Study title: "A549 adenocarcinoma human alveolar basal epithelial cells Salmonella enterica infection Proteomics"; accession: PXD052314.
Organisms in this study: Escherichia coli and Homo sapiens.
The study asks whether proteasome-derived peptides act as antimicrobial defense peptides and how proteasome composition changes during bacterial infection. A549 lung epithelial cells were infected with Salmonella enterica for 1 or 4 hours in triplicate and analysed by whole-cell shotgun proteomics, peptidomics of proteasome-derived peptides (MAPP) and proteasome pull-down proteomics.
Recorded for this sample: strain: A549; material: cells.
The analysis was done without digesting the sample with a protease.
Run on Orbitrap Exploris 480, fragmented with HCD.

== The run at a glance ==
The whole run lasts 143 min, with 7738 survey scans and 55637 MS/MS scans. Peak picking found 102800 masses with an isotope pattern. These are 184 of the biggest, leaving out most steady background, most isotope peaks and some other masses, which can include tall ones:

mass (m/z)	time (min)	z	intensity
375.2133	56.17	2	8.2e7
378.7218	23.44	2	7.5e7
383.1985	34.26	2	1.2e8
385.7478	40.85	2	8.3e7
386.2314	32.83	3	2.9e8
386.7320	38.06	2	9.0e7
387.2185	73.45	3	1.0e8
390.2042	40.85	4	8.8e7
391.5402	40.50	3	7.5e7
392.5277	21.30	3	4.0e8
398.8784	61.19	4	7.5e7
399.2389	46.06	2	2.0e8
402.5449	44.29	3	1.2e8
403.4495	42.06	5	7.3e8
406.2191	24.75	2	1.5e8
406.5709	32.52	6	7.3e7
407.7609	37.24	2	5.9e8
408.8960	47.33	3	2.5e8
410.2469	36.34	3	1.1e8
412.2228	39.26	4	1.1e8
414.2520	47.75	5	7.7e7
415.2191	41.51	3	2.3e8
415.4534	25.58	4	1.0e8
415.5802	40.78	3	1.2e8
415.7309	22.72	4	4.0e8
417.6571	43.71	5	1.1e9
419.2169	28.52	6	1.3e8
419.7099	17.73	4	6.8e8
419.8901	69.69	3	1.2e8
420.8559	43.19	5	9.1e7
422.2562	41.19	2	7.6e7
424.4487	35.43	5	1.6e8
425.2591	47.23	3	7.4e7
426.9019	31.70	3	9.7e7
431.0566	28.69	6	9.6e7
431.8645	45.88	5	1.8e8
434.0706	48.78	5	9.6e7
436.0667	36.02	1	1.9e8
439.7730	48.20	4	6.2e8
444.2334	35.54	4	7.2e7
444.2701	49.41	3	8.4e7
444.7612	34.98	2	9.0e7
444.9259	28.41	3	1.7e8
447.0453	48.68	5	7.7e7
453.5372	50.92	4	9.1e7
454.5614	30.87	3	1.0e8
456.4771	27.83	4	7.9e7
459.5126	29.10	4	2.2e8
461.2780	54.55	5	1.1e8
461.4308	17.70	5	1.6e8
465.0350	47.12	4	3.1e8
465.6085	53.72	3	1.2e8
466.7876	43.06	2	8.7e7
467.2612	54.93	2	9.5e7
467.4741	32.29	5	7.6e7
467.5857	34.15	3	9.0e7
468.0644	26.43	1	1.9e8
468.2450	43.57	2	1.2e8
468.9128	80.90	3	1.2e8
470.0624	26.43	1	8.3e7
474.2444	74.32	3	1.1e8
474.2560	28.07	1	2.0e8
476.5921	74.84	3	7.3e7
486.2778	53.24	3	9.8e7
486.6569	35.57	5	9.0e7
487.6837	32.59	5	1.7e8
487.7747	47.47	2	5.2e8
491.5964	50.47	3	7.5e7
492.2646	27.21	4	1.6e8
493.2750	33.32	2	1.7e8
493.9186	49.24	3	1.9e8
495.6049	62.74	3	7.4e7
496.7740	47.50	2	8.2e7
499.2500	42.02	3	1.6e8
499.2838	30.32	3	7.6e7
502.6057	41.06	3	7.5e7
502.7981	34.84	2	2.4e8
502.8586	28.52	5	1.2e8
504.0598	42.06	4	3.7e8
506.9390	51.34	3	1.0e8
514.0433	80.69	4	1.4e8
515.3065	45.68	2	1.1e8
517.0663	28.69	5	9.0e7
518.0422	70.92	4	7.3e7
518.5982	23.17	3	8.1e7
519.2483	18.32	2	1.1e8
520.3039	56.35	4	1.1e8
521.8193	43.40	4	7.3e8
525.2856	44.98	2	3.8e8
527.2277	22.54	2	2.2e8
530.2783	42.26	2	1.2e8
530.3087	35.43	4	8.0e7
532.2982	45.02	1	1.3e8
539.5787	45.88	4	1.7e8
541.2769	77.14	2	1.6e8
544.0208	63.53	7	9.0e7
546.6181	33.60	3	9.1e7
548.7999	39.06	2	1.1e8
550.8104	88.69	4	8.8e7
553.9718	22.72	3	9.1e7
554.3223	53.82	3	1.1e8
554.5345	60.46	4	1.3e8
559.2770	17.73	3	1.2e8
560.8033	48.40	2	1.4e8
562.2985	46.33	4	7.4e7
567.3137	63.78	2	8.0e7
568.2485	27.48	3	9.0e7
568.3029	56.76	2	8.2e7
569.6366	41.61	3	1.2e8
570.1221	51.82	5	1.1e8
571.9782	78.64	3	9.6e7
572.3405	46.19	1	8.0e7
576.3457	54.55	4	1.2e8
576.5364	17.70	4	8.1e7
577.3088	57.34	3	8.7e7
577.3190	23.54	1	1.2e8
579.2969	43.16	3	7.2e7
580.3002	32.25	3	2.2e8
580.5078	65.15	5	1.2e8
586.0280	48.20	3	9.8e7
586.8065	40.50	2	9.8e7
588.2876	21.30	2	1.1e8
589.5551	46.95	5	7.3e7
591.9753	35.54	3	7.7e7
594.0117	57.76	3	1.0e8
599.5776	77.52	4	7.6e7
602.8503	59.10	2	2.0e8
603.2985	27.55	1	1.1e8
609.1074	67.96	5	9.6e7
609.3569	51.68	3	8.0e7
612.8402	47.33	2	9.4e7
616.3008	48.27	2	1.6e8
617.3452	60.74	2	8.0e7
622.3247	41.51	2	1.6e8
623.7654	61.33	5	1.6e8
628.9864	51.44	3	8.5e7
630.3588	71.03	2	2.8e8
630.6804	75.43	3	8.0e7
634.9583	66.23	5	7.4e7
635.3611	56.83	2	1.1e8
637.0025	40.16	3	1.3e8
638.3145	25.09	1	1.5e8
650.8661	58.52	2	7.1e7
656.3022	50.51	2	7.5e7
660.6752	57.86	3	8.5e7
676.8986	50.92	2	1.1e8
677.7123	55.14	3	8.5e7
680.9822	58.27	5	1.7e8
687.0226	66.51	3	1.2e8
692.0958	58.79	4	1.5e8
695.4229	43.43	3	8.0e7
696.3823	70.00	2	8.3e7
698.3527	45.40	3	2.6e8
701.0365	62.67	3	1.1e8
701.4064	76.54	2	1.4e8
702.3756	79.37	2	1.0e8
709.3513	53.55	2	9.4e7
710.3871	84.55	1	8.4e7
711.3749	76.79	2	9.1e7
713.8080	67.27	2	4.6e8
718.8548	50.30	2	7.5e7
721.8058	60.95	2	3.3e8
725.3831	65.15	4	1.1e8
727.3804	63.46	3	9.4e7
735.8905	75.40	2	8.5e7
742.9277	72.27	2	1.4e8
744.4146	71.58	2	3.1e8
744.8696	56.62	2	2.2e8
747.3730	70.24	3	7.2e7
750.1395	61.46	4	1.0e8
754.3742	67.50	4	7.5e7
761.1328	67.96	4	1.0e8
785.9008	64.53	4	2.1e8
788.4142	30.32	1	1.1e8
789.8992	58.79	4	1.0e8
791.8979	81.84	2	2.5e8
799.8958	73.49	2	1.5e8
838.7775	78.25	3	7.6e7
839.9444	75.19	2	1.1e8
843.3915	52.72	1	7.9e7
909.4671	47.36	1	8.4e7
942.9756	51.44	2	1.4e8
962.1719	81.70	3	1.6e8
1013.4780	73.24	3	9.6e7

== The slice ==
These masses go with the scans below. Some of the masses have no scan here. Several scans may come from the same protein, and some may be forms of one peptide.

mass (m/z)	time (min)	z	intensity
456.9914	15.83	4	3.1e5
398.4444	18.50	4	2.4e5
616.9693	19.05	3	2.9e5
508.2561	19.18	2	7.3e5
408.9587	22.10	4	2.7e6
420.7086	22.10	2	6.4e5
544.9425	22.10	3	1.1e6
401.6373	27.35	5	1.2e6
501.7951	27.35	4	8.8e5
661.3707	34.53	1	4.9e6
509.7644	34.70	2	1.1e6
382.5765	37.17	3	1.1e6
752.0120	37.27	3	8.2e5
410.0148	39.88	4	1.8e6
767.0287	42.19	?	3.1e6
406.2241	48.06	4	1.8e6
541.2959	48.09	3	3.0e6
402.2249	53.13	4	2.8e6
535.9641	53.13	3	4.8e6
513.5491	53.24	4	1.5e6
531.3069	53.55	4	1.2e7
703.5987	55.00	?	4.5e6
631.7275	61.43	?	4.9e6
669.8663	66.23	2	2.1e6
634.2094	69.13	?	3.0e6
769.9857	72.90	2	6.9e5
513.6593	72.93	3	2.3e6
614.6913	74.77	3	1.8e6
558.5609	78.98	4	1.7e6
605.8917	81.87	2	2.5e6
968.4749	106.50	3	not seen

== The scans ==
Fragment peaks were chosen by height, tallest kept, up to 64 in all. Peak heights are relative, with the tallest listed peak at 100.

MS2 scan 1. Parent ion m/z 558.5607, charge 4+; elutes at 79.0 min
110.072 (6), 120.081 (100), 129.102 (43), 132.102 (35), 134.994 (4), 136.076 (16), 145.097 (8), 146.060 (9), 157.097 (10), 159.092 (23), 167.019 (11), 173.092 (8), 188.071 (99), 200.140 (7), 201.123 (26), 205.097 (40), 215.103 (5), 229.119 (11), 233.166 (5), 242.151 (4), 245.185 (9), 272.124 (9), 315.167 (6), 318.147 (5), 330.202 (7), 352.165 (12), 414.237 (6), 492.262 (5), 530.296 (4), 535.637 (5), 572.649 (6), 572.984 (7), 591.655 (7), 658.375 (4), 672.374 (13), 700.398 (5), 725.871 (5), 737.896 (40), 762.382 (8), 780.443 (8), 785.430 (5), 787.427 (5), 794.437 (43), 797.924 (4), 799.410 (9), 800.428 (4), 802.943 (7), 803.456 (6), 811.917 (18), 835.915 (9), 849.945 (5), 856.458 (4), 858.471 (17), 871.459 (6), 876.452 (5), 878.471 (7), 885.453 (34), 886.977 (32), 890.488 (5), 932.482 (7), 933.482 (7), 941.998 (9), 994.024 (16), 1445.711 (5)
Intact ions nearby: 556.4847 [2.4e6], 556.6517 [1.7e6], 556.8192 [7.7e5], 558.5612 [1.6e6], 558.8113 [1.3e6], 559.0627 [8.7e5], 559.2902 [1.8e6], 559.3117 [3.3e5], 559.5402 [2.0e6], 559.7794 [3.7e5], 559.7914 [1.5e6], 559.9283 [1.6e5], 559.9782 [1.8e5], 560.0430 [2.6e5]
Top hit: AKDVKFGADARALMLQGVDLL
Certainty: near certain, 98%
Close rivals: none
Ion assignments:
120.081  imm(F)
129.102  int(GV-CO)
132.102  y1
157.097  int(GV)
200.140  b2
201.123  int(DL-CO)
205.097  int(FG)
215.103  int(DV)
229.119  int(DL)
242.151  int(LQ)
245.185  y2
272.124  int(GVD)
315.167  b3
414.237  b4
492.262  b14+++
572.649  b16+++
572.984  b16+++ isotope
591.655  b17+++
672.374  b13++
737.896  b14++
785.430  b15-H2O++
794.437  b15++
800.428  b8-NH3
849.945  b16-NH3++
858.471  b16++
871.459  y8-NH3
878.471  b17-NH3++
886.977  b17++
932.482  b9
933.482  b9 isotope
994.024  b19++

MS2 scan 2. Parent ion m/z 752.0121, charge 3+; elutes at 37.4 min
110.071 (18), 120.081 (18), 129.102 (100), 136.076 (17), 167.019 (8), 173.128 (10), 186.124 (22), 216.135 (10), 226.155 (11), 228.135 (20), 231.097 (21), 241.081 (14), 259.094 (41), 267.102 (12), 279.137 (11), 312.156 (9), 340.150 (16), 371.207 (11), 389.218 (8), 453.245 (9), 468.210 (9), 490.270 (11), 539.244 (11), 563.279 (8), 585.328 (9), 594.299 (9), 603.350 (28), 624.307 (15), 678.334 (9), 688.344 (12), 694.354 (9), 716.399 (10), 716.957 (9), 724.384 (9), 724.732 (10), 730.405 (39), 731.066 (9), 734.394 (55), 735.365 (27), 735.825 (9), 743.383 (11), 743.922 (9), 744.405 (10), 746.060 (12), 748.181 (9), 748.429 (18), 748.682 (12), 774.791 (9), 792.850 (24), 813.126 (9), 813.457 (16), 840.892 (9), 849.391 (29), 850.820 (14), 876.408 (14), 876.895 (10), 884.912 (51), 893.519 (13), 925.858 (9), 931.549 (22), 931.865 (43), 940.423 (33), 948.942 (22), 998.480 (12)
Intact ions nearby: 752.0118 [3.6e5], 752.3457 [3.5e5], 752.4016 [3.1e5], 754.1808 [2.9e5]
Top hit: EEVQALDDTERGSGGFGSTGKN
Certainty: very likely, 90%
Close rivals: none
Ion assignments:
120.081  imm(F)
231.097  a2
241.081  b2-H2O
259.094  b2
340.150  b3-H2O
468.210  b4-H2O
539.244  b5-H2O
563.279  y6
735.825  b14-NH3++
792.850  y16++
840.892  y17-NH3++
849.391  y17++
876.408  y18-NH3++
884.912  y18++
940.423  y19-NH3++
948.942  y19++
998.480  y20++

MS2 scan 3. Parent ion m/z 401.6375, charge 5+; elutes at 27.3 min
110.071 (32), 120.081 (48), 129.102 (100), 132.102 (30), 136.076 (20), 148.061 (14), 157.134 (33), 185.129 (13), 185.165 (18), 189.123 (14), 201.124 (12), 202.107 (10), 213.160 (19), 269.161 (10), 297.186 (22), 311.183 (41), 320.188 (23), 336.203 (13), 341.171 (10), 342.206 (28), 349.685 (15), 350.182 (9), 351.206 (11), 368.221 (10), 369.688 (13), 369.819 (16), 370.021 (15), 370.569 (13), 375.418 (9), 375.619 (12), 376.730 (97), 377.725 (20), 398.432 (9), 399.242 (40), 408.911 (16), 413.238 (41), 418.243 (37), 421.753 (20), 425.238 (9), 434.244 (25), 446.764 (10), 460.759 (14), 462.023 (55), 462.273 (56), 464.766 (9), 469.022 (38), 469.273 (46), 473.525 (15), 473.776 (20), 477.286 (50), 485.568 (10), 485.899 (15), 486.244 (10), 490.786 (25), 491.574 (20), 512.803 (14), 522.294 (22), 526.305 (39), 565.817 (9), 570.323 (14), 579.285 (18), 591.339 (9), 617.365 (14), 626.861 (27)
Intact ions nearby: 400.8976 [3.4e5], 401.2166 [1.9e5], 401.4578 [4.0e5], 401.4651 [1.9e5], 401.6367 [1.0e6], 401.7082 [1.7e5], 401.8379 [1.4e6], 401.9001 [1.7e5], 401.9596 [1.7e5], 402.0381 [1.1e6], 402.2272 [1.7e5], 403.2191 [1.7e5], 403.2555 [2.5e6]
Top hit: ARGIREAAKALDKRQAHL
Certainty: near certain, 99%
Close rivals: none
Ion assignments:
110.071  imm(H)
132.102  y1
269.161  y2
342.206  b6++
351.206  y9+++
368.221  y6-NH3++
376.730  y6++
413.238  b8++
418.243  b12+++
425.238  y7-H2O++
434.244  y7++
477.286  b9++
490.786  y8++
512.803  b10++
526.305  y9++
626.861  b12++

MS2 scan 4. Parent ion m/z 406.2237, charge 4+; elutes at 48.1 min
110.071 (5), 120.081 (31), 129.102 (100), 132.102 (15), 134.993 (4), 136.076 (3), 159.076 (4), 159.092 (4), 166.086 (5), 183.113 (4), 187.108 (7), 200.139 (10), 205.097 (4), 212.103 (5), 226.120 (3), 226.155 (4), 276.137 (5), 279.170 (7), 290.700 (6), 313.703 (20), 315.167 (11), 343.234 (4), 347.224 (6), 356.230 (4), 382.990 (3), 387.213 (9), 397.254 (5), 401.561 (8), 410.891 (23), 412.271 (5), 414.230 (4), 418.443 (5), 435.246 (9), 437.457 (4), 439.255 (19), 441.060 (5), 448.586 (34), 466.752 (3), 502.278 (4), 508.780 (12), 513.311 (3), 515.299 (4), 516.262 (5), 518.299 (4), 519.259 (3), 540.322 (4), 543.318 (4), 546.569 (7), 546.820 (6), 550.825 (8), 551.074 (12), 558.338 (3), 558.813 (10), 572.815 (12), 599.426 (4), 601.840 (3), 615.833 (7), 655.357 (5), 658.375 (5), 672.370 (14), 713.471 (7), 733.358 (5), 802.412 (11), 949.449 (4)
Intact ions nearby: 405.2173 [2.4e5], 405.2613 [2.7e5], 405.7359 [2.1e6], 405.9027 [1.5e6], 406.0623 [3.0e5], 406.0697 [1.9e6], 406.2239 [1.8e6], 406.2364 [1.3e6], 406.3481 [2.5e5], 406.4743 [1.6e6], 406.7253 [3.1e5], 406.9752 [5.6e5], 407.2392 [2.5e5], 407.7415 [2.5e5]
Relative to scan 1, the neutral mass is about 609.35 Da lighter. Shared peaks include scan 1's b2, b3, b4, b13++ and y1.
Top hit: AKDVKFGADARALM[Oxidation]L
Certainty: near certain, 99%
Close rivals: none
Ion assignments:
120.081  imm(F)
132.102  y1
183.113  b2-NH3
200.139  b2
276.137  int(FGA)
315.167  b3
387.213  b11+++
410.891  b12+++
414.230  b4
448.586  b13+++
615.833  b12++
672.370  b13++

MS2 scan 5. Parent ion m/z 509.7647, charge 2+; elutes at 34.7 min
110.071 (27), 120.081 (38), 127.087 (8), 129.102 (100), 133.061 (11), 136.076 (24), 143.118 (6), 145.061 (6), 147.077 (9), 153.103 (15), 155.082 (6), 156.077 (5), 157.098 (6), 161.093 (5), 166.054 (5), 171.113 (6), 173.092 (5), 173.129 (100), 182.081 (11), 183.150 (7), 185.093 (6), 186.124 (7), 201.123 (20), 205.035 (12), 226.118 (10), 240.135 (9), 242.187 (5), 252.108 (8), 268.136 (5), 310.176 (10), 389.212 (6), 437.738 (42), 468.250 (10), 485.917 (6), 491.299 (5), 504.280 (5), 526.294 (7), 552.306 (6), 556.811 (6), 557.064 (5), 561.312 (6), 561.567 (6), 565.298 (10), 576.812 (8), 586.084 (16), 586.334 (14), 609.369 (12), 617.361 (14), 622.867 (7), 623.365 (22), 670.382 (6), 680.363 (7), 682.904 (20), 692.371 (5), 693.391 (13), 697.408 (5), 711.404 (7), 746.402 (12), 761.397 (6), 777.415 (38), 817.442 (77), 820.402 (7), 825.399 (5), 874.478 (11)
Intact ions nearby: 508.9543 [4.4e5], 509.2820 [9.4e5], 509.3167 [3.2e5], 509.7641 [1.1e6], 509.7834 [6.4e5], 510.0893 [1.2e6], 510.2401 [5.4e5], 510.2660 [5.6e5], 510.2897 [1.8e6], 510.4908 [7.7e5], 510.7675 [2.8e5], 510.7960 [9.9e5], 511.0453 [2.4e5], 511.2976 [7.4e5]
Top hit: SGPPQLEKY
Certainty: very likely, 95%
Close rivals: none
Ion assignments:
136.076  imm(Y)
145.061  b2
182.081  y1
310.176  y2
389.212  y6++
437.738  y7++
552.306  y4
680.363  y5
777.415  y6
874.478  y7

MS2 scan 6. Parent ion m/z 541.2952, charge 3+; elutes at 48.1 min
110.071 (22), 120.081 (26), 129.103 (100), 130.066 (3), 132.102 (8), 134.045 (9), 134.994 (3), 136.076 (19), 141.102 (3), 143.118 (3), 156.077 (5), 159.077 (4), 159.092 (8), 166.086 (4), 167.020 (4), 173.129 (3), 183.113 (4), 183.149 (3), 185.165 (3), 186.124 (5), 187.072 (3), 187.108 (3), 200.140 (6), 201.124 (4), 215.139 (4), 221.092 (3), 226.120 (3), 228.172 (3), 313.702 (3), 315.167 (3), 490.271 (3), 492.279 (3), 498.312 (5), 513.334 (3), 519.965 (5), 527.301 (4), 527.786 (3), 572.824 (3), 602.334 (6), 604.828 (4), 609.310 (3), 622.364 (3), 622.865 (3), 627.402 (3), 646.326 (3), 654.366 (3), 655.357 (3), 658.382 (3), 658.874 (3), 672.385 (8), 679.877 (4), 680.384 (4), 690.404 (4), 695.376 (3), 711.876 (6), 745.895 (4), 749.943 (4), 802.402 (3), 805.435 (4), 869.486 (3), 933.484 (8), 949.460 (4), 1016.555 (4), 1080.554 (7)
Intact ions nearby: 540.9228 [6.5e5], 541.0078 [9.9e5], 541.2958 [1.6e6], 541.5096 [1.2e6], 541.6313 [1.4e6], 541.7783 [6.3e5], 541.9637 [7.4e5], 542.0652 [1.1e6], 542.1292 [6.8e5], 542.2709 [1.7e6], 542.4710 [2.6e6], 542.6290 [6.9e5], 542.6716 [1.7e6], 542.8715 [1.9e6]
The same neutral mass as scan 4, in a different charge state and at about the same time. Recurring here: that scan's b2, b3 and y1.
Top hit: AKDVKFGADARALM[Oxidation]L
Certainty: near certain, 99%
Close rivals: none
Ion assignments:
120.081  imm(F)
132.102  y1
183.113  b2-NH3
200.140  b2
215.139  y2-CH4SO
315.167  b3
490.271  int(DVKF)
519.965  precursor-CH4SO+++
602.334  y5-NH3
604.828  y11++
622.364  y12-CH4SO++
622.865  y12-CH4SO++ isotope
654.366  y12++
679.877  y13-CH4SO++
680.384  y13-CH4SO++ isotope
690.404  y6
711.876  y13++
745.895  b14++
869.486  y9-CH4SO
933.484  y9
1016.555  y10-CH4SO
1080.554  y10

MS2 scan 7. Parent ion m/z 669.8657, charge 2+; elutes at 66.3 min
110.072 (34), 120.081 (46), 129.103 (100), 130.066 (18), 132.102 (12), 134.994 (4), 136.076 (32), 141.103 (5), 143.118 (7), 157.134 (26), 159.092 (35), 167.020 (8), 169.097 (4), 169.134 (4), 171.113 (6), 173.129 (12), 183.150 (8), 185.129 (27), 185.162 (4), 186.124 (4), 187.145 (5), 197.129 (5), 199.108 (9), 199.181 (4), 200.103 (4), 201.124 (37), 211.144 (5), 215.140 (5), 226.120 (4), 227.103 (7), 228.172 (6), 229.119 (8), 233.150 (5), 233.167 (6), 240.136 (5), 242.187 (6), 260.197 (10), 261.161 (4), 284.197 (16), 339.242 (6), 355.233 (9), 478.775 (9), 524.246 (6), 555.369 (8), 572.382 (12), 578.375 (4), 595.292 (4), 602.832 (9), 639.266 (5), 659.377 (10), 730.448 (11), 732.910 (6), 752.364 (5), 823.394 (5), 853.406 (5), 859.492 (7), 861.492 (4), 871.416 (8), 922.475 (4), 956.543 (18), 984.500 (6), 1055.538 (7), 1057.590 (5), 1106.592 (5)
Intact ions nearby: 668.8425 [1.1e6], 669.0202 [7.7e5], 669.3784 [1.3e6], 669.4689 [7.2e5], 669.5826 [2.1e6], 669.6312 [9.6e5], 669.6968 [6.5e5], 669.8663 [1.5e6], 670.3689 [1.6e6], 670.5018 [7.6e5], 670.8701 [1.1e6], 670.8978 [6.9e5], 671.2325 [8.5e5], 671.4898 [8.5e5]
Top hit: ALVAIGTHDLDTL
Certainty: near certain, 99%
Close rivals: none
Ion assignments:
110.072  imm(H)
132.102  y1
157.134  a2
185.129  b2
215.140  y2-H2O
233.150  y2
284.197  b3
355.233  b4
853.406  y8-H2O
871.416  y8
984.500  y9
1055.538  y10
1106.592  b11

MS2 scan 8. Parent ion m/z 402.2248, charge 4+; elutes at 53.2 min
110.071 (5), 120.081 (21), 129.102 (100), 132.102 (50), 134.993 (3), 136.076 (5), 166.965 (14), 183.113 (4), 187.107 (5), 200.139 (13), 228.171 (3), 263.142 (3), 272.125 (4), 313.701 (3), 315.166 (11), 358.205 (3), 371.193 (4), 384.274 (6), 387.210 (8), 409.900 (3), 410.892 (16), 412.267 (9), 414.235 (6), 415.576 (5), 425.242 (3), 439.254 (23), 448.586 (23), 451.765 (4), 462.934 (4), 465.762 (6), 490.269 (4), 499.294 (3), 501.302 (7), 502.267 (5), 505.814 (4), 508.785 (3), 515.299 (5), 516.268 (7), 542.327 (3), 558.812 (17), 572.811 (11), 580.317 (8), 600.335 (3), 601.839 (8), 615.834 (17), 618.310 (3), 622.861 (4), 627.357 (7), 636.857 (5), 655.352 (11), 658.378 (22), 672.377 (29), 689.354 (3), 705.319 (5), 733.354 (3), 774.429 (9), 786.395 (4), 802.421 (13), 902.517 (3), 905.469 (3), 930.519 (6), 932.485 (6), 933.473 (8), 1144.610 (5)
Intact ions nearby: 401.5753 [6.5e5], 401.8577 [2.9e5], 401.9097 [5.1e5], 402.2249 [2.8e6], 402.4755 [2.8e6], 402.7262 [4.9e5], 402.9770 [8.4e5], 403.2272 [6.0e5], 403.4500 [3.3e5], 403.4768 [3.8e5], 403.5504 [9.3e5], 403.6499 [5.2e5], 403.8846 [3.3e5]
Compared with scan 6, the neutral mass is about 15.99 Da lighter. Shared peaks include that scan's b2, b3 and y1.
Top hit: AKDVKFGADARALML
Certainty: near certain, 99%
Close rivals: none
Ion assignments:
120.081  imm(F)
132.102  y1
183.113  b2-NH3
200.139  b2
263.142  y2
315.166  b3
387.210  b11+++
410.892  b12+++
412.267  int(ARAL)
414.235  b4
448.586  b13+++
490.269  int(DVKF)
502.267  b10++
542.327  b5
580.317  b11++
615.834  b12++
672.377  b13++
932.485  b9

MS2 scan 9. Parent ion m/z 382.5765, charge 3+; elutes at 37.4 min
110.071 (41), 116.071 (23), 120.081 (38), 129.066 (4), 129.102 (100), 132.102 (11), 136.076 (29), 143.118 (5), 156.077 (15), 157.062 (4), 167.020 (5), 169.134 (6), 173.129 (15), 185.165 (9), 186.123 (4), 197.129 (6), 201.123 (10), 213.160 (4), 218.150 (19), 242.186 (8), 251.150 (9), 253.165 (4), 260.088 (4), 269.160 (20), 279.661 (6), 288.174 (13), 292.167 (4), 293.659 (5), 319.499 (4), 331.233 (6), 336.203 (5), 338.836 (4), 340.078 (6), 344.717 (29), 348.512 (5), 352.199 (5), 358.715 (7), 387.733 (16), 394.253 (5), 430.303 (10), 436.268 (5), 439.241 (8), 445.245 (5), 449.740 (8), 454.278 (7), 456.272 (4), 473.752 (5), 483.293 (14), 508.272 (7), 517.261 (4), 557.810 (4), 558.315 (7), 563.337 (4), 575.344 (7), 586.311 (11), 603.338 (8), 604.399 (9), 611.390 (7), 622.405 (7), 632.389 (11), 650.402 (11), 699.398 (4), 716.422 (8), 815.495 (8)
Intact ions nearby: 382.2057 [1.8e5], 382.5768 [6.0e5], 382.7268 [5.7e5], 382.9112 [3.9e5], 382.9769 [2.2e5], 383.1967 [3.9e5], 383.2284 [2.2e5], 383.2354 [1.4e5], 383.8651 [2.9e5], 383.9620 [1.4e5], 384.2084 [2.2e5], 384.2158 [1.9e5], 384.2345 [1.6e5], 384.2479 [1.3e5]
Top hit: KRGNFLVLKA
Certainty: near certain, 99%
Close rivals: none
Ion assignments:
120.081  imm(F)
201.123  y2-NH3
218.150  y2
293.659  b5-NH3++
331.233  y3
358.715  b6++
430.303  y4
439.241  b4-NH3
456.272  b4
575.344  a5
586.311  b5-NH3
603.338  b5
699.398  b6-NH3
716.422  b6
815.495  b7

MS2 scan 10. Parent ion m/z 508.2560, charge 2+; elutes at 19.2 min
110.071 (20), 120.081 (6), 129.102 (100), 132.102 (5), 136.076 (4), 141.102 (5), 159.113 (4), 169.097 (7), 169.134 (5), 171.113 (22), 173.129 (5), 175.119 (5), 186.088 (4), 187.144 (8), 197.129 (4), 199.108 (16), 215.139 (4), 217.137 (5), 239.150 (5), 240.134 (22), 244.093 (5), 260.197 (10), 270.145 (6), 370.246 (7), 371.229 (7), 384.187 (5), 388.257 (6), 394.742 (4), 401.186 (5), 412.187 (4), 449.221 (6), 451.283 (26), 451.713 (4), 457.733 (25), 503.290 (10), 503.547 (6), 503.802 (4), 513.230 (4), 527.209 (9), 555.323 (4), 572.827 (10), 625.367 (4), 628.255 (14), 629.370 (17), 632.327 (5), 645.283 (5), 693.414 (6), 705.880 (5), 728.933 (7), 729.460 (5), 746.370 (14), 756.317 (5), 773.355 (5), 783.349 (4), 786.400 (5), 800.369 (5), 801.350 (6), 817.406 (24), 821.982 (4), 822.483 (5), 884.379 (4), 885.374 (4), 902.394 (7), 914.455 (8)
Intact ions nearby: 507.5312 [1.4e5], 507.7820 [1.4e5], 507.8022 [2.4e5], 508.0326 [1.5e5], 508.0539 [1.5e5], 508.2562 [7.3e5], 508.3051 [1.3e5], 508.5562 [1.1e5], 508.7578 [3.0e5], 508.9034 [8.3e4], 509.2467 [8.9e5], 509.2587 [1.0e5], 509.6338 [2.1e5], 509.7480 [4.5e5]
Top hit: TPANEDQKI
Certainty: near certain, 99%
Close rivals: none
Ion assignments:
132.102  y1
171.113  a2
199.108  b2
260.197  y2
270.145  b3
370.246  y3-H2O
371.229  y3-NH3
384.187  b4
388.257  y3
449.221  y8-NH3++
457.733  y8++
513.230  b5
527.209  int(PANED)
628.255  b6
632.327  y5
746.370  y6
756.317  b7
817.406  y7
914.455  y8

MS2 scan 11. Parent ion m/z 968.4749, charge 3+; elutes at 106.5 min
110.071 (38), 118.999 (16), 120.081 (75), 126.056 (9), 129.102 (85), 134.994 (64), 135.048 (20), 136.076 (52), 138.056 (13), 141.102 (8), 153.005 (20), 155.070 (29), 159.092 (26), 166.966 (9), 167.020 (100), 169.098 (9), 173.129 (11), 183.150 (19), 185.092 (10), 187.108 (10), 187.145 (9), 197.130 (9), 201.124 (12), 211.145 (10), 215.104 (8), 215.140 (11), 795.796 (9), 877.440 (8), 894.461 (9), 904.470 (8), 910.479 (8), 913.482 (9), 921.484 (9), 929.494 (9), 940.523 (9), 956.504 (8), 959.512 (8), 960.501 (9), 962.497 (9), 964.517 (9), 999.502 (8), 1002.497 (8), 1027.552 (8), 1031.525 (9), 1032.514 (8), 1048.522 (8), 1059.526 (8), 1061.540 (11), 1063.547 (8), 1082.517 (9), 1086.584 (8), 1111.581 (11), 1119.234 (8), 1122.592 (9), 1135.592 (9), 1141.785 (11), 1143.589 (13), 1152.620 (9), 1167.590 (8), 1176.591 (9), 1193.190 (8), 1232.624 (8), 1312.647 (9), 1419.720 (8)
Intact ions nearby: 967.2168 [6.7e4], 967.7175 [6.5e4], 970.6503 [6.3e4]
Top hit: unassigned

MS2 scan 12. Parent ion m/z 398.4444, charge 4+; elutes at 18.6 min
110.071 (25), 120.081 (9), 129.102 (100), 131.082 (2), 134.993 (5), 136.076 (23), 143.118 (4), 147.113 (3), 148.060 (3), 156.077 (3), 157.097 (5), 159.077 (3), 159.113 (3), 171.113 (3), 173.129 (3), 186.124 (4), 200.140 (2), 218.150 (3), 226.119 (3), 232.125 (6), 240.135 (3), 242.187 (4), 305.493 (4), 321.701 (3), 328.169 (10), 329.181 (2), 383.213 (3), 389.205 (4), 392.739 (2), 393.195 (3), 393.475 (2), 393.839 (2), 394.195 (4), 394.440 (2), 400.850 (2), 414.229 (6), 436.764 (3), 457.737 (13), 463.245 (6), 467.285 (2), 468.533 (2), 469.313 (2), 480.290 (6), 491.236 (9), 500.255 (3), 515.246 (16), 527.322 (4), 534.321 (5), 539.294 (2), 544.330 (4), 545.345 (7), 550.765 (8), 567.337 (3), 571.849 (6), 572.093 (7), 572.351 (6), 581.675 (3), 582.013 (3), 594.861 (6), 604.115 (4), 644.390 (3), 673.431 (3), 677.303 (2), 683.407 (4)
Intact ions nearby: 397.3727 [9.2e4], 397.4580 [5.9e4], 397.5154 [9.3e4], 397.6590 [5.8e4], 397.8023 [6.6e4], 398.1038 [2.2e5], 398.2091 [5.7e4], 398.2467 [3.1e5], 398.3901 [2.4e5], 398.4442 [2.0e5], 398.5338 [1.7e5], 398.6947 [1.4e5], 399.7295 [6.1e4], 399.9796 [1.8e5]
Top hit: GRNYADHVREMRS
Certainty: near certain, 99%
Close rivals: none
Ion assignments:
110.071  imm(H)
136.076  imm(Y)
156.077  b3-NH3++
305.493  y7+++
328.169  b3
389.205  y6++
393.195  y3
394.195  precursor-NH3++++
457.737  y7++
491.236  b4
515.246  y8++
550.765  y9++
677.303  b6

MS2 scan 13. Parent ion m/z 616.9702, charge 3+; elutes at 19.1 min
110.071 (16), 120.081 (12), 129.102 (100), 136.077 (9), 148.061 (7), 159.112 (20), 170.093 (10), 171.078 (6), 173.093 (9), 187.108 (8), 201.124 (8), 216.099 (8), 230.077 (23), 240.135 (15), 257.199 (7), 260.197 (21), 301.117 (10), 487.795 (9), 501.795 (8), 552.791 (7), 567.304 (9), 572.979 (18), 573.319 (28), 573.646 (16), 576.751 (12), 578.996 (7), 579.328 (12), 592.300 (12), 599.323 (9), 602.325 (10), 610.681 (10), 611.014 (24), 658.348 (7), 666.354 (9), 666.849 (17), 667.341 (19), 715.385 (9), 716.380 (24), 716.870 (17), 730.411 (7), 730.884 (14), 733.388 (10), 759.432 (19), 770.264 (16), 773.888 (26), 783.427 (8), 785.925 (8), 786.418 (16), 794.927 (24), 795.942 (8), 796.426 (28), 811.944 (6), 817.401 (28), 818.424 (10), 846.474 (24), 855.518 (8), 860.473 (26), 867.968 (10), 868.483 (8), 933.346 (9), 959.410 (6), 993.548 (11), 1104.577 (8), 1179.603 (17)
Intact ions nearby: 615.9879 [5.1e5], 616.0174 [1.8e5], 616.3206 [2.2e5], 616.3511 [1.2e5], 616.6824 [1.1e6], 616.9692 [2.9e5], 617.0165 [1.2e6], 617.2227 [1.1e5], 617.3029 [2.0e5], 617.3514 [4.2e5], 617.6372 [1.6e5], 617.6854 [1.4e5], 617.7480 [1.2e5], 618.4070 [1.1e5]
Top hit: GGTSDVEVNEKKDRVTD
Certainty: very likely, 90%
Close rivals: none
Ion assignments:
216.099  b3
552.791  y9++
602.325  y10++
666.849  y11++
715.385  y6-H2O
716.380  y12++
733.388  y6
773.888  y13++
817.401  y14++
1104.577  y9

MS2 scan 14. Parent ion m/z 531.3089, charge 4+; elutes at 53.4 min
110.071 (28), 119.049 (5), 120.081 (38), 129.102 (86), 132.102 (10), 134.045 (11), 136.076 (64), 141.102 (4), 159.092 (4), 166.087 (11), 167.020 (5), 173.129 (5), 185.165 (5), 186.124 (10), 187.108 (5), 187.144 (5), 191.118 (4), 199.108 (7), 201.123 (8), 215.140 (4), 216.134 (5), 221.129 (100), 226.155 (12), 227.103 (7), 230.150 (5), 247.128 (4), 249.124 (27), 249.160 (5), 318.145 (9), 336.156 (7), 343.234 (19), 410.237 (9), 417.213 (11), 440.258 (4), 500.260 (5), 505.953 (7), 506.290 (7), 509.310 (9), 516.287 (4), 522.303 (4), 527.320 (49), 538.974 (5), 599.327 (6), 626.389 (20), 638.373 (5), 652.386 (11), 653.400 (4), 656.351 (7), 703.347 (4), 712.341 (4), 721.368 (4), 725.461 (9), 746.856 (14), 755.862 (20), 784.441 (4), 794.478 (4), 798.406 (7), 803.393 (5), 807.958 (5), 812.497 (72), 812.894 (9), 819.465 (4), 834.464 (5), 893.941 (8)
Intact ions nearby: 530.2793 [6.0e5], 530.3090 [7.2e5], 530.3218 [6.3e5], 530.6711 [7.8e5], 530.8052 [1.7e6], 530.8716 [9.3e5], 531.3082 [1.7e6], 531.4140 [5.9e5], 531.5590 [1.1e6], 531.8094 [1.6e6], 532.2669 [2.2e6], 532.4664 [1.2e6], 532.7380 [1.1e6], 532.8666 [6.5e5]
Top hit: ARGQSVGKLGVLHPDVITKF
Certainty: very likely, 90%
Close rivals: none
Ion assignments:
110.071  imm(H)
120.081  imm(F)
166.087  y1
410.237  y7++
440.258  b9-H2O++
500.260  b5
505.953  b15+++
506.290  b15+++ isotope
527.320  b11++
538.974  b16+++
599.327  b6
652.386  b13++
656.351  b7
784.441  b8
807.958  b16++
819.465  y7
Probable co-eluting peptide: TFSVVPSPKV/2 at m/z 530.81, with b2 249.124, b3 336.156, y3 343.234, y6 626.389, y7 725.461, y8 812.497

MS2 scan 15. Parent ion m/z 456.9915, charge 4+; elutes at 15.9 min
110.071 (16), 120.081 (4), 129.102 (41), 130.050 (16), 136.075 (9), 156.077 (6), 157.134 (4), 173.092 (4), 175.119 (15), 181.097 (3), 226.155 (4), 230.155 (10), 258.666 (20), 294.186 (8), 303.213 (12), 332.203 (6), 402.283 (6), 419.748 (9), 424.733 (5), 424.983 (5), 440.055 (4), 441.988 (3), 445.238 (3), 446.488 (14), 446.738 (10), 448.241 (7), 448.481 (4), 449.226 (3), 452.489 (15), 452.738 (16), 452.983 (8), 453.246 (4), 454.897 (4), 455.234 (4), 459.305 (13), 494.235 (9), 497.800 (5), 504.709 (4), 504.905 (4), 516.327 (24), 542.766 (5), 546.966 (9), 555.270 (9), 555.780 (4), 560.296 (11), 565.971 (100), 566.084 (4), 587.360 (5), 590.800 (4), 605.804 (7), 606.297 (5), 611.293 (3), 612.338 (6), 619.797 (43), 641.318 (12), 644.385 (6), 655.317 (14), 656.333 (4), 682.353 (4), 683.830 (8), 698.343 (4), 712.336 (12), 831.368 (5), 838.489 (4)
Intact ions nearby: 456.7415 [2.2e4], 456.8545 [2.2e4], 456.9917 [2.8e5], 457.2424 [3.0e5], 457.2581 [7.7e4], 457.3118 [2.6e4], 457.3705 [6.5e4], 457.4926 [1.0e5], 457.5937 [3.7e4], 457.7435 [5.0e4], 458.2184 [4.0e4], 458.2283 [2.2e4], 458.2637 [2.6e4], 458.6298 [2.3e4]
Top hit: [Acetyl]-SGTRASNDRPPGAGGVKR
Certainty: near certain, 99%
Close rivals: none
Ion assignments:
130.050  b1
175.119  y1
230.155  y4++
258.666  y5++
294.186  y6++
303.213  y2
332.203  y10+++
402.283  y3
419.748  y9++
424.733  y17++++
424.983  y17++++ isotope
452.489  precursor-H2O++++
452.738  precursor-NH3++++
459.305  y4
494.235  b9++
497.800  y10++
516.327  y5
542.766  b10++
546.966  y16+++
565.971  y17+++
587.360  y6
611.293  b12-NH3++
612.338  y12++
619.797  b12++
644.385  y7
655.317  b13++
683.830  b14++
712.336  b15++
831.368  b8
838.489  y9

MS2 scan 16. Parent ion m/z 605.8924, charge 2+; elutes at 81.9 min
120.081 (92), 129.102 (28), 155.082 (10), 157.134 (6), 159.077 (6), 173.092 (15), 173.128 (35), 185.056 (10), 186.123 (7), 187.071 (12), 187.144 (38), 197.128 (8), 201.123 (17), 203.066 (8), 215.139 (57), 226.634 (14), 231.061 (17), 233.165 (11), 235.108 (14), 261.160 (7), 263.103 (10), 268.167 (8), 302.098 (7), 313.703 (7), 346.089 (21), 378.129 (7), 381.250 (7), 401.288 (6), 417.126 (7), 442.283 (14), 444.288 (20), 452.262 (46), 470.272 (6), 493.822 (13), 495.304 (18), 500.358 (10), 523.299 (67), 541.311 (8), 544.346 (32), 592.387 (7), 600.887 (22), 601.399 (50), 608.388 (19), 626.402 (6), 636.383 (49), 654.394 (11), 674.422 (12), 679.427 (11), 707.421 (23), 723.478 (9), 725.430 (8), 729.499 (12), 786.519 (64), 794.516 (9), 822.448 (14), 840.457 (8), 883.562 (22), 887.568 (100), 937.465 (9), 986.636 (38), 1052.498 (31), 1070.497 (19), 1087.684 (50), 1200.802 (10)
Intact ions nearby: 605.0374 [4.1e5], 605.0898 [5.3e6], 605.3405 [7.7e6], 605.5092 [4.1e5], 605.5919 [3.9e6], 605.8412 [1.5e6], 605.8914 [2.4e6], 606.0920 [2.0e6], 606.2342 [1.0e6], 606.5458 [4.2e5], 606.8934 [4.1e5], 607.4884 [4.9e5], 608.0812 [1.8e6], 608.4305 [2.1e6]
Top hit: TLLPGLLKTIAA
Certainty: very likely, 90%
Close rivals: none
Ion assignments:
187.144  a2
197.128  b2-H2O
215.139  b2
442.283  y9++
729.499  y7
786.519  y8
883.562  y9
Probable co-eluting peptide: EALRALADDDFLTVTGKTVRLL/4 at m/z 605.09, with y3 401.288, b4 470.272, y4 500.358, b5 541.311, b6 654.394, b7 725.430, b8 840.457, y8 887.568, y9 986.636, y10 1087.684

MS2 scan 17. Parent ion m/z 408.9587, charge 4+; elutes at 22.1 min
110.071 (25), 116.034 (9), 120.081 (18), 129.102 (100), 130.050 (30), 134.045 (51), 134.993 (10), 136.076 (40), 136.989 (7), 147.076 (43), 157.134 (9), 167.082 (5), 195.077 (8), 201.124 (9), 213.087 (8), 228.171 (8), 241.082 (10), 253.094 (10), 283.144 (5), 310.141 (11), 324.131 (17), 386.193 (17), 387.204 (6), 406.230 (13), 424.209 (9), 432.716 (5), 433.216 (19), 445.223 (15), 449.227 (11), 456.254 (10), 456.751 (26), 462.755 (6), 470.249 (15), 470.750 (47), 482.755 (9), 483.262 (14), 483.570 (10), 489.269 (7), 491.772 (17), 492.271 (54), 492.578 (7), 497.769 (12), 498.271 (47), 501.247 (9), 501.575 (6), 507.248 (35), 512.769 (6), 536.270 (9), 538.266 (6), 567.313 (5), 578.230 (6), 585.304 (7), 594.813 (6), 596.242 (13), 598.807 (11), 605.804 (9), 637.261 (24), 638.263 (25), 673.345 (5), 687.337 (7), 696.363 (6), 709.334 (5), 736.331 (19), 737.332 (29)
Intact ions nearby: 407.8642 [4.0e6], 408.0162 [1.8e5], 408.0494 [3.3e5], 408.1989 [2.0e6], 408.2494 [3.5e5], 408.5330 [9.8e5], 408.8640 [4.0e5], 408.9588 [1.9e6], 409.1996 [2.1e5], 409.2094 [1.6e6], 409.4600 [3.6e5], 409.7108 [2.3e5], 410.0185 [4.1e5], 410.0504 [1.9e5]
Top hit: LADHANSPNKKFYQ
Certainty: near certain, 99%
Close rivals: none
Ion assignments:
110.071  imm(H)
120.081  imm(F)
130.050  y1-NH3
136.076  imm(Y)
147.076  y1
157.134  a2
310.141  y2
324.131  int(ADH)
445.223  y11+++
462.755  y7++
483.570  y12+++
507.248  y13+++
585.304  y4
598.807  y10++
709.334  b7

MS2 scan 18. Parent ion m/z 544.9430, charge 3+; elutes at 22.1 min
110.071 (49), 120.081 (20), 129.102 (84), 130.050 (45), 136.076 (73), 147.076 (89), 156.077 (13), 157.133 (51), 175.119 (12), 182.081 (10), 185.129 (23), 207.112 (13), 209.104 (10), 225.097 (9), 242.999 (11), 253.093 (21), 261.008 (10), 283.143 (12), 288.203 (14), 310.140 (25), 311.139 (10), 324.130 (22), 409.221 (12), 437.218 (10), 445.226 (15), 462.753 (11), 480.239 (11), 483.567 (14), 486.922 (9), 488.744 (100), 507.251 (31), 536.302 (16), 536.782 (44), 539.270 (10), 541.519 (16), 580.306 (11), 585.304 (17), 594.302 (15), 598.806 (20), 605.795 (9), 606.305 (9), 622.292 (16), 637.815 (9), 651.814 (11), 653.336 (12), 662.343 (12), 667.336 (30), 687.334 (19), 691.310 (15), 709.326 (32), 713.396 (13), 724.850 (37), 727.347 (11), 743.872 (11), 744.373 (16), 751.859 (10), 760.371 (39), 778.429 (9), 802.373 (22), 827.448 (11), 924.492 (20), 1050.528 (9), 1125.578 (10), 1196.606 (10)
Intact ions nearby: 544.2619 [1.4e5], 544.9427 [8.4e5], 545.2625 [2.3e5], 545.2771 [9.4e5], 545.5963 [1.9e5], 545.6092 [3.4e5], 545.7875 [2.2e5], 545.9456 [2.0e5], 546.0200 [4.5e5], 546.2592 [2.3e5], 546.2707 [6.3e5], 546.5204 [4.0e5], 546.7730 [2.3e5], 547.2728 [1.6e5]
Same neutral mass as scan 17, in a different charge state and at about the same time. Shared peaks include that scan's y1, y2, y4, y7++, y10++, y11+++, y12+++ and y13+++.
Top hit: LADHANSPNKKFYQ
Certainty: near certain, 99%
Close rivals: none
Ion assignments:
110.071  imm(H)
120.081  imm(F)
130.050  y1-NH3
136.076  imm(Y)
147.076  y1
157.133  a2
185.129  b2
209.104  int(HA)
225.097  int(DH-CO)
253.093  int(DH)
283.143  int(FY-CO)
310.140  y2
311.139  int(FY)
324.130  int(ADH)
409.221  a4
437.218  b4
445.226  y11+++
462.753  y7++
483.567  y12+++
507.251  y13+++
539.270  precursor-NH3+++
585.304  y4
594.302  a6
598.806  y10++
622.292  b6
653.336  b12-H2O++
662.343  b12++
667.336  y11++
691.310  b7-H2O
709.326  b7
713.396  y5
724.850  y12++
743.872  b13++
744.373  b13++ isotope
751.859  y13-NH3++
760.371  y13++
778.429  int(PNKKFY)
827.448  y6
924.492  y7
1125.578  y9
1196.606  y10

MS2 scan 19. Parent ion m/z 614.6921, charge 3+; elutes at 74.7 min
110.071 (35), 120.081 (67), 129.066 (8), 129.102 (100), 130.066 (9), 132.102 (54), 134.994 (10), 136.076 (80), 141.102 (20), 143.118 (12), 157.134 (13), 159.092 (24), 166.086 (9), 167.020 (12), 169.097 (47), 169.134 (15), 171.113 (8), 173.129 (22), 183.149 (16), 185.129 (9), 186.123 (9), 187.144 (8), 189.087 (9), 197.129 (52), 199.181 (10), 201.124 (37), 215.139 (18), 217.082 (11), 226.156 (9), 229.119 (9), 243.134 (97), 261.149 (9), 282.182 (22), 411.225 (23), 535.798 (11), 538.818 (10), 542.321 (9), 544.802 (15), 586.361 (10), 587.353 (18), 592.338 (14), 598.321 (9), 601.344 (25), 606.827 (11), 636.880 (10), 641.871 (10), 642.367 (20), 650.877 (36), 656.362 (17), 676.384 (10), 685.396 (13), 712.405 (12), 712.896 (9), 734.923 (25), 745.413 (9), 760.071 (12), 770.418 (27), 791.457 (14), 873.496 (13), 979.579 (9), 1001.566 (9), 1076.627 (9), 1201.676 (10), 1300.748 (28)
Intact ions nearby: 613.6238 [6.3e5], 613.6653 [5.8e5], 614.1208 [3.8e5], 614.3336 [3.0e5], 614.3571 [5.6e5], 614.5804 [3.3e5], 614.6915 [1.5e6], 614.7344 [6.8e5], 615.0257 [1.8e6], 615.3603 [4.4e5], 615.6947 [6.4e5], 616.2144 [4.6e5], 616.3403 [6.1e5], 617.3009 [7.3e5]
Top hit: SEKKISSIQSIVPALEI
Certainty: near certain, 99%
Close rivals: none
Ion assignments:
132.102  y1
189.087  a2
217.082  b2
243.134  y2-H2O
261.149  y2
282.182  int(PAL)
411.225  int(PALE)
535.798  b10-H2O++
542.321  y5
544.802  b10++
586.361  b5
592.338  b11-H2O++
601.344  b11++
641.871  b12-H2O++
642.367  b12-NH3++
650.877  b12++
656.362  b6-NH3
734.923  b14++
791.457  b15++
873.496  b8
1001.566  b9
1201.676  b11
1300.748  b12

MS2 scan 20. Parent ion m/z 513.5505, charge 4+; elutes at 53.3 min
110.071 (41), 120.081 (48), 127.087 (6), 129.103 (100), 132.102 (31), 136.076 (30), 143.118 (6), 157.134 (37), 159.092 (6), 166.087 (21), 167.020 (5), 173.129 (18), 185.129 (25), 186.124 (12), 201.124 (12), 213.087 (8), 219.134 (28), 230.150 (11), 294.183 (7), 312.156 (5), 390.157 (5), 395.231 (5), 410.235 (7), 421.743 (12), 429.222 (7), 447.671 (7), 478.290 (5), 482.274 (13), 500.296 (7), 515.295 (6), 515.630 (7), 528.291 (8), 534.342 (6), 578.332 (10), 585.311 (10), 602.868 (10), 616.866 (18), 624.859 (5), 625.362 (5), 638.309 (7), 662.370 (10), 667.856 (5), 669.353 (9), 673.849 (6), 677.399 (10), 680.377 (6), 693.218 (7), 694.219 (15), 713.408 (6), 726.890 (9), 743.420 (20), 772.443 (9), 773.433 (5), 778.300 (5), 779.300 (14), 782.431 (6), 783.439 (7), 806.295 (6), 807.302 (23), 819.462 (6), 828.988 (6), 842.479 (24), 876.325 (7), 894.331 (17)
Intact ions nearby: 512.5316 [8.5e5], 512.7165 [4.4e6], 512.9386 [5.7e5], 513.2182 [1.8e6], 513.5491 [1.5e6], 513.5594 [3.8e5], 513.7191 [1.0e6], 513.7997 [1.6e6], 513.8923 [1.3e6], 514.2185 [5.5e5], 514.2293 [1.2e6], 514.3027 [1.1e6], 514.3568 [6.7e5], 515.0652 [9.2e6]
Relative to scan 14, this peptide measures about 71.03 Da lighter. The peaks in common include that scan's y1, y7 and y7++. Moved by the same mass, divided by the ion's charge: that scan's b5 to 429.222 (b4 here), b6 to 528.291 (b5 here), b7 to 585.311 (b6 here), b8 to 713.408 (b7 here), b13++ to 616.866 (b12++ here).
Top hit: RGQSVGKLGVLHPDVITKF
Certainty: near certain, 99%
Close rivals: none
Ion assignments:
110.071  imm(H)
120.081  imm(F)
166.087  y1
294.183  y2
312.156  int(PDV)
395.231  y3
410.235  y7++
429.222  b4
482.274  b14+++
500.296  a5
515.295  b15+++
515.630  b15+++ isotope
528.291  b5
585.311  b6
616.866  b12++
713.408  b7
772.443  b15++
819.462  y7
828.988  b16++

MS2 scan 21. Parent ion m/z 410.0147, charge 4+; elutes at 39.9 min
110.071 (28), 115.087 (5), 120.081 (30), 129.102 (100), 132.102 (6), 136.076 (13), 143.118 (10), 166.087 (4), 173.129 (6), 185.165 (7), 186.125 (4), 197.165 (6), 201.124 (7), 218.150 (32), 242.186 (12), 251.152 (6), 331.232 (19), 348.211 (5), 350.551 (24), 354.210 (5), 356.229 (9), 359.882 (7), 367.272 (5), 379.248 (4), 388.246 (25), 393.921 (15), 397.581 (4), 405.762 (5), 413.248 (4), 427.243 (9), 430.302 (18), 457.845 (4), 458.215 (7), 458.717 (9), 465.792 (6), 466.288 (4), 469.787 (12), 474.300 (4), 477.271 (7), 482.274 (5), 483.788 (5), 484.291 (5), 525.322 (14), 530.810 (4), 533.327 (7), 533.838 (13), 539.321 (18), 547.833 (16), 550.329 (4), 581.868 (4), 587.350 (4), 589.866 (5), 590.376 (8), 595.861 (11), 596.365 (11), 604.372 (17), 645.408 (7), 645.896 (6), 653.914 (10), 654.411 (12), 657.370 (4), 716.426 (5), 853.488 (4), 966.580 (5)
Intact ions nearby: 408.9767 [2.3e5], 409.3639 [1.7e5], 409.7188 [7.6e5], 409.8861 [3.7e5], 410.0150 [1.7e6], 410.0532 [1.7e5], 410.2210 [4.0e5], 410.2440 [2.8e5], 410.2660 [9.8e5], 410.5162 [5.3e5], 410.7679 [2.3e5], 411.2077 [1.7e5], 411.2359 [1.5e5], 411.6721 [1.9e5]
Relative to scan 9, the neutral mass is about 491.32 Da heavier. The peaks in common include scan 9's y2, y3 and y4. Moved by the same mass, divided by the ion's charge: scan 9's b6++ to 604.372 (b10++ here).
Top hit: KLHLKRGNFLVLKA
Certainty: near certain, 99%
Close rivals: none
Ion assignments:
110.071  imm(H)
120.081  imm(F)
201.124  y2-NH3
218.150  y2
242.186  b2
331.232  y3
379.248  b3
405.762  precursor-NH3++++
430.302  y4
465.792  b8-NH3++
474.300  b8++
539.321  b9-NH3++
547.833  b9++
595.861  b10-NH3++
596.365  b10-NH3++ isotope
604.372  b10++
653.914  b11++
654.411  b11++ isotope

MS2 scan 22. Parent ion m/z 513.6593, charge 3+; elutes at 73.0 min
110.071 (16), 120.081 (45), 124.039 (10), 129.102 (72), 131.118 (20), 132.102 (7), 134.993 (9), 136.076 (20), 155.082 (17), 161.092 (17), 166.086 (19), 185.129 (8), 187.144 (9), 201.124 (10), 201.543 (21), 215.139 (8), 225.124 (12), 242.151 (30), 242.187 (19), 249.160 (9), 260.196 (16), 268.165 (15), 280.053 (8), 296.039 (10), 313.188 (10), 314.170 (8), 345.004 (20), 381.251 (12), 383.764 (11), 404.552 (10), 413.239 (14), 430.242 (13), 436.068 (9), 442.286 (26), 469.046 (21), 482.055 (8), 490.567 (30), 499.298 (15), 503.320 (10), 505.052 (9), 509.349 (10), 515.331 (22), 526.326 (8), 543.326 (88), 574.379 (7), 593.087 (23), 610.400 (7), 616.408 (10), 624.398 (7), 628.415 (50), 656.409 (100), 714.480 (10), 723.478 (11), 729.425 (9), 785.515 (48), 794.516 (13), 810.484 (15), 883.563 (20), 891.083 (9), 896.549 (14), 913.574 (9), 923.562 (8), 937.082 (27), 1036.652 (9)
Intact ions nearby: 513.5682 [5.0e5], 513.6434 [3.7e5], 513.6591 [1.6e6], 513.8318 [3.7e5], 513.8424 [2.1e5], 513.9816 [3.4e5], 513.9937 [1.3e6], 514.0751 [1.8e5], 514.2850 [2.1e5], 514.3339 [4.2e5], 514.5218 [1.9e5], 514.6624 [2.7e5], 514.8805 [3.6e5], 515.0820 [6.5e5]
Against scan 16, the neutral mass is about 328.19 Da heavier. The peaks in common include scan 16's y9 and y9++. Moved by the same mass: that scan's b2 to 543.326 (b5 here).
Top hit: ARTTLLPGLLKTIAA
Certainty: near certain, 99%
Close rivals: none
Ion assignments:
161.092  y2
268.165  int(LPG)
381.251  int(LLPG)
430.242  b4
442.286  y9++
503.320  y5
509.349  int(PGLLK)
515.331  a5
543.326  b5
616.408  y6
624.398  b12-H2O++
628.415  a6
656.409  b6
810.484  b8
883.563  y9
923.562  b9
1036.652  b10

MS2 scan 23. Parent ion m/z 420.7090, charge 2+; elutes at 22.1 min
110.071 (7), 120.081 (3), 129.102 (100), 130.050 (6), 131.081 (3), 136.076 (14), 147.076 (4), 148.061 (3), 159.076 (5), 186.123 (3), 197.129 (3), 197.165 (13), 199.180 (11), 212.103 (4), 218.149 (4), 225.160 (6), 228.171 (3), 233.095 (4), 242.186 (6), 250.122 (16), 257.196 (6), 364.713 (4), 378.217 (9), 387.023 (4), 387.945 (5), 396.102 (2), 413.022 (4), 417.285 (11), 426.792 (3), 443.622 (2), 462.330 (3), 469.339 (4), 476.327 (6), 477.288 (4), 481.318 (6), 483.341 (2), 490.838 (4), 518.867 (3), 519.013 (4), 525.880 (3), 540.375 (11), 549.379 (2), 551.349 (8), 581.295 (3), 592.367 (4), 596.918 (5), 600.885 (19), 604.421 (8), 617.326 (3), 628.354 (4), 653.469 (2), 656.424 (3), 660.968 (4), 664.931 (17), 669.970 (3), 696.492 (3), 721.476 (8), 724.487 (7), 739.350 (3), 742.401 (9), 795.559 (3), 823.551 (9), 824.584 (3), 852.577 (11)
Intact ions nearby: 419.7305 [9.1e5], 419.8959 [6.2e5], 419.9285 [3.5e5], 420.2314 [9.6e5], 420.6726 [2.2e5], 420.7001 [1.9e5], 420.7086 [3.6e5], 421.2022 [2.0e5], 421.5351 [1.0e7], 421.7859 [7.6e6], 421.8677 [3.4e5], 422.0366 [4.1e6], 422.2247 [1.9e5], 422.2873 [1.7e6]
Top hit: TGTDFTKA
Certainty: toss-up, 45%
Close rivals: none
Ion assignments:
120.081  imm(F)
131.081  a2
159.076  b2
218.149  y2
581.295  y5
739.350  y7

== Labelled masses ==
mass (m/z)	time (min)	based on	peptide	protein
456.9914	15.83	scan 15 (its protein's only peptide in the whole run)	[Acetyl]-SGTRASNDRPPGAGGVKR	ADSS1 (rests on one peptide)
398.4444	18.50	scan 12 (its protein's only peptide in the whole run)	GRNYADHVREMRS	FAHD1 (rests on one peptide)
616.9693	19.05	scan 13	GGTSDVEVNEKKDRVTD	HSPD1
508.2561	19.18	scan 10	TPANEDQKI	HSPD1
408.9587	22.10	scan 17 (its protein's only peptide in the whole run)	LADHANSPNKKFYQ	HADHA (rests on one peptide)
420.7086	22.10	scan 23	TGTDFTKA (only a guess)	FARSB, if the peptide is right
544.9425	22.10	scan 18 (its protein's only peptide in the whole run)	LADHANSPNKKFYQ	HADHA (rests on one peptide)
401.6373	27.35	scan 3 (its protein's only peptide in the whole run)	ARGIREAAKALDKRQAHL	RPS12 (rests on one peptide)
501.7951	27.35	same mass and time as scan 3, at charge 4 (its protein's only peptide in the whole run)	ARGIREAAKALDKRQAHL	RPS12 (rests on one peptide)
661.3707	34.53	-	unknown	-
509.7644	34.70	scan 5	SGPPQLEKY	ELAC2
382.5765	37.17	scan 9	KRGNFLVLKA	ELAC2
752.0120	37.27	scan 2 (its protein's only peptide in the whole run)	EEVQALDDTERGSGGFGSTGKN	DUT (rests on one peptide)
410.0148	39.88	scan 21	KLHLKRGNFLVLKA	ELAC2
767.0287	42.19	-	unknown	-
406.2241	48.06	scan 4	AKDVKFGADARALM[Oxidation]L	HSPD1
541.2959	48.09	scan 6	AKDVKFGADARALM[Oxidation]L	HSPD1
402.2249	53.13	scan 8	AKDVKFGADARALML	HSPD1
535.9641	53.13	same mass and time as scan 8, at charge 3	AKDVKFGADARALML	HSPD1
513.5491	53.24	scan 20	RGQSVGKLGVLHPDVITKF	FARSB
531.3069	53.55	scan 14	ARGQSVGKLGVLHPDVITKF	FARSB
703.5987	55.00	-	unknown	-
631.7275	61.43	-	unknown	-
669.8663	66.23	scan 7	ALVAIGTHDLDTL	FARSB
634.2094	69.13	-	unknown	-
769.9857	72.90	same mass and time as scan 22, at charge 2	ARTTLLPGLLKTIAA	FARSB
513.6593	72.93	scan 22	ARTTLLPGLLKTIAA	FARSB
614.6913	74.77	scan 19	SEKKISSIQSIVPALEI	HSPD1
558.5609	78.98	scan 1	AKDVKFGADARALMLQGVDLL	HSPD1
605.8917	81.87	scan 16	TLLPGLLKTIAA	FARSB
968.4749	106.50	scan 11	unknown	-

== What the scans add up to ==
- Scans 1, 4, 6, 8, 10, 13 and 19: 5 peptides of 60 kDa heat shock protein, mitochondrial (HSPD1, P10809). These scans cover residues 27-47, 247-263, 407-423 and 455-463 of its 573 residues.
- Scans 5, 9 and 21: 3 peptides of Zinc phosphodiesterase ELAC protein 2 (ELAC2, Q9BQ52). These scans cover residues 139-147 and 246-259 of its 826 residues.
- Scans 7, 14, 16, 20 and 22: 5 peptides of Phenylalanine--tRNA ligase beta subunit (FARSB, Q9NSD9). These scans cover residues 155-167, 450-464 and 553-572 of its 589 residues. Scan 23 may belong here too.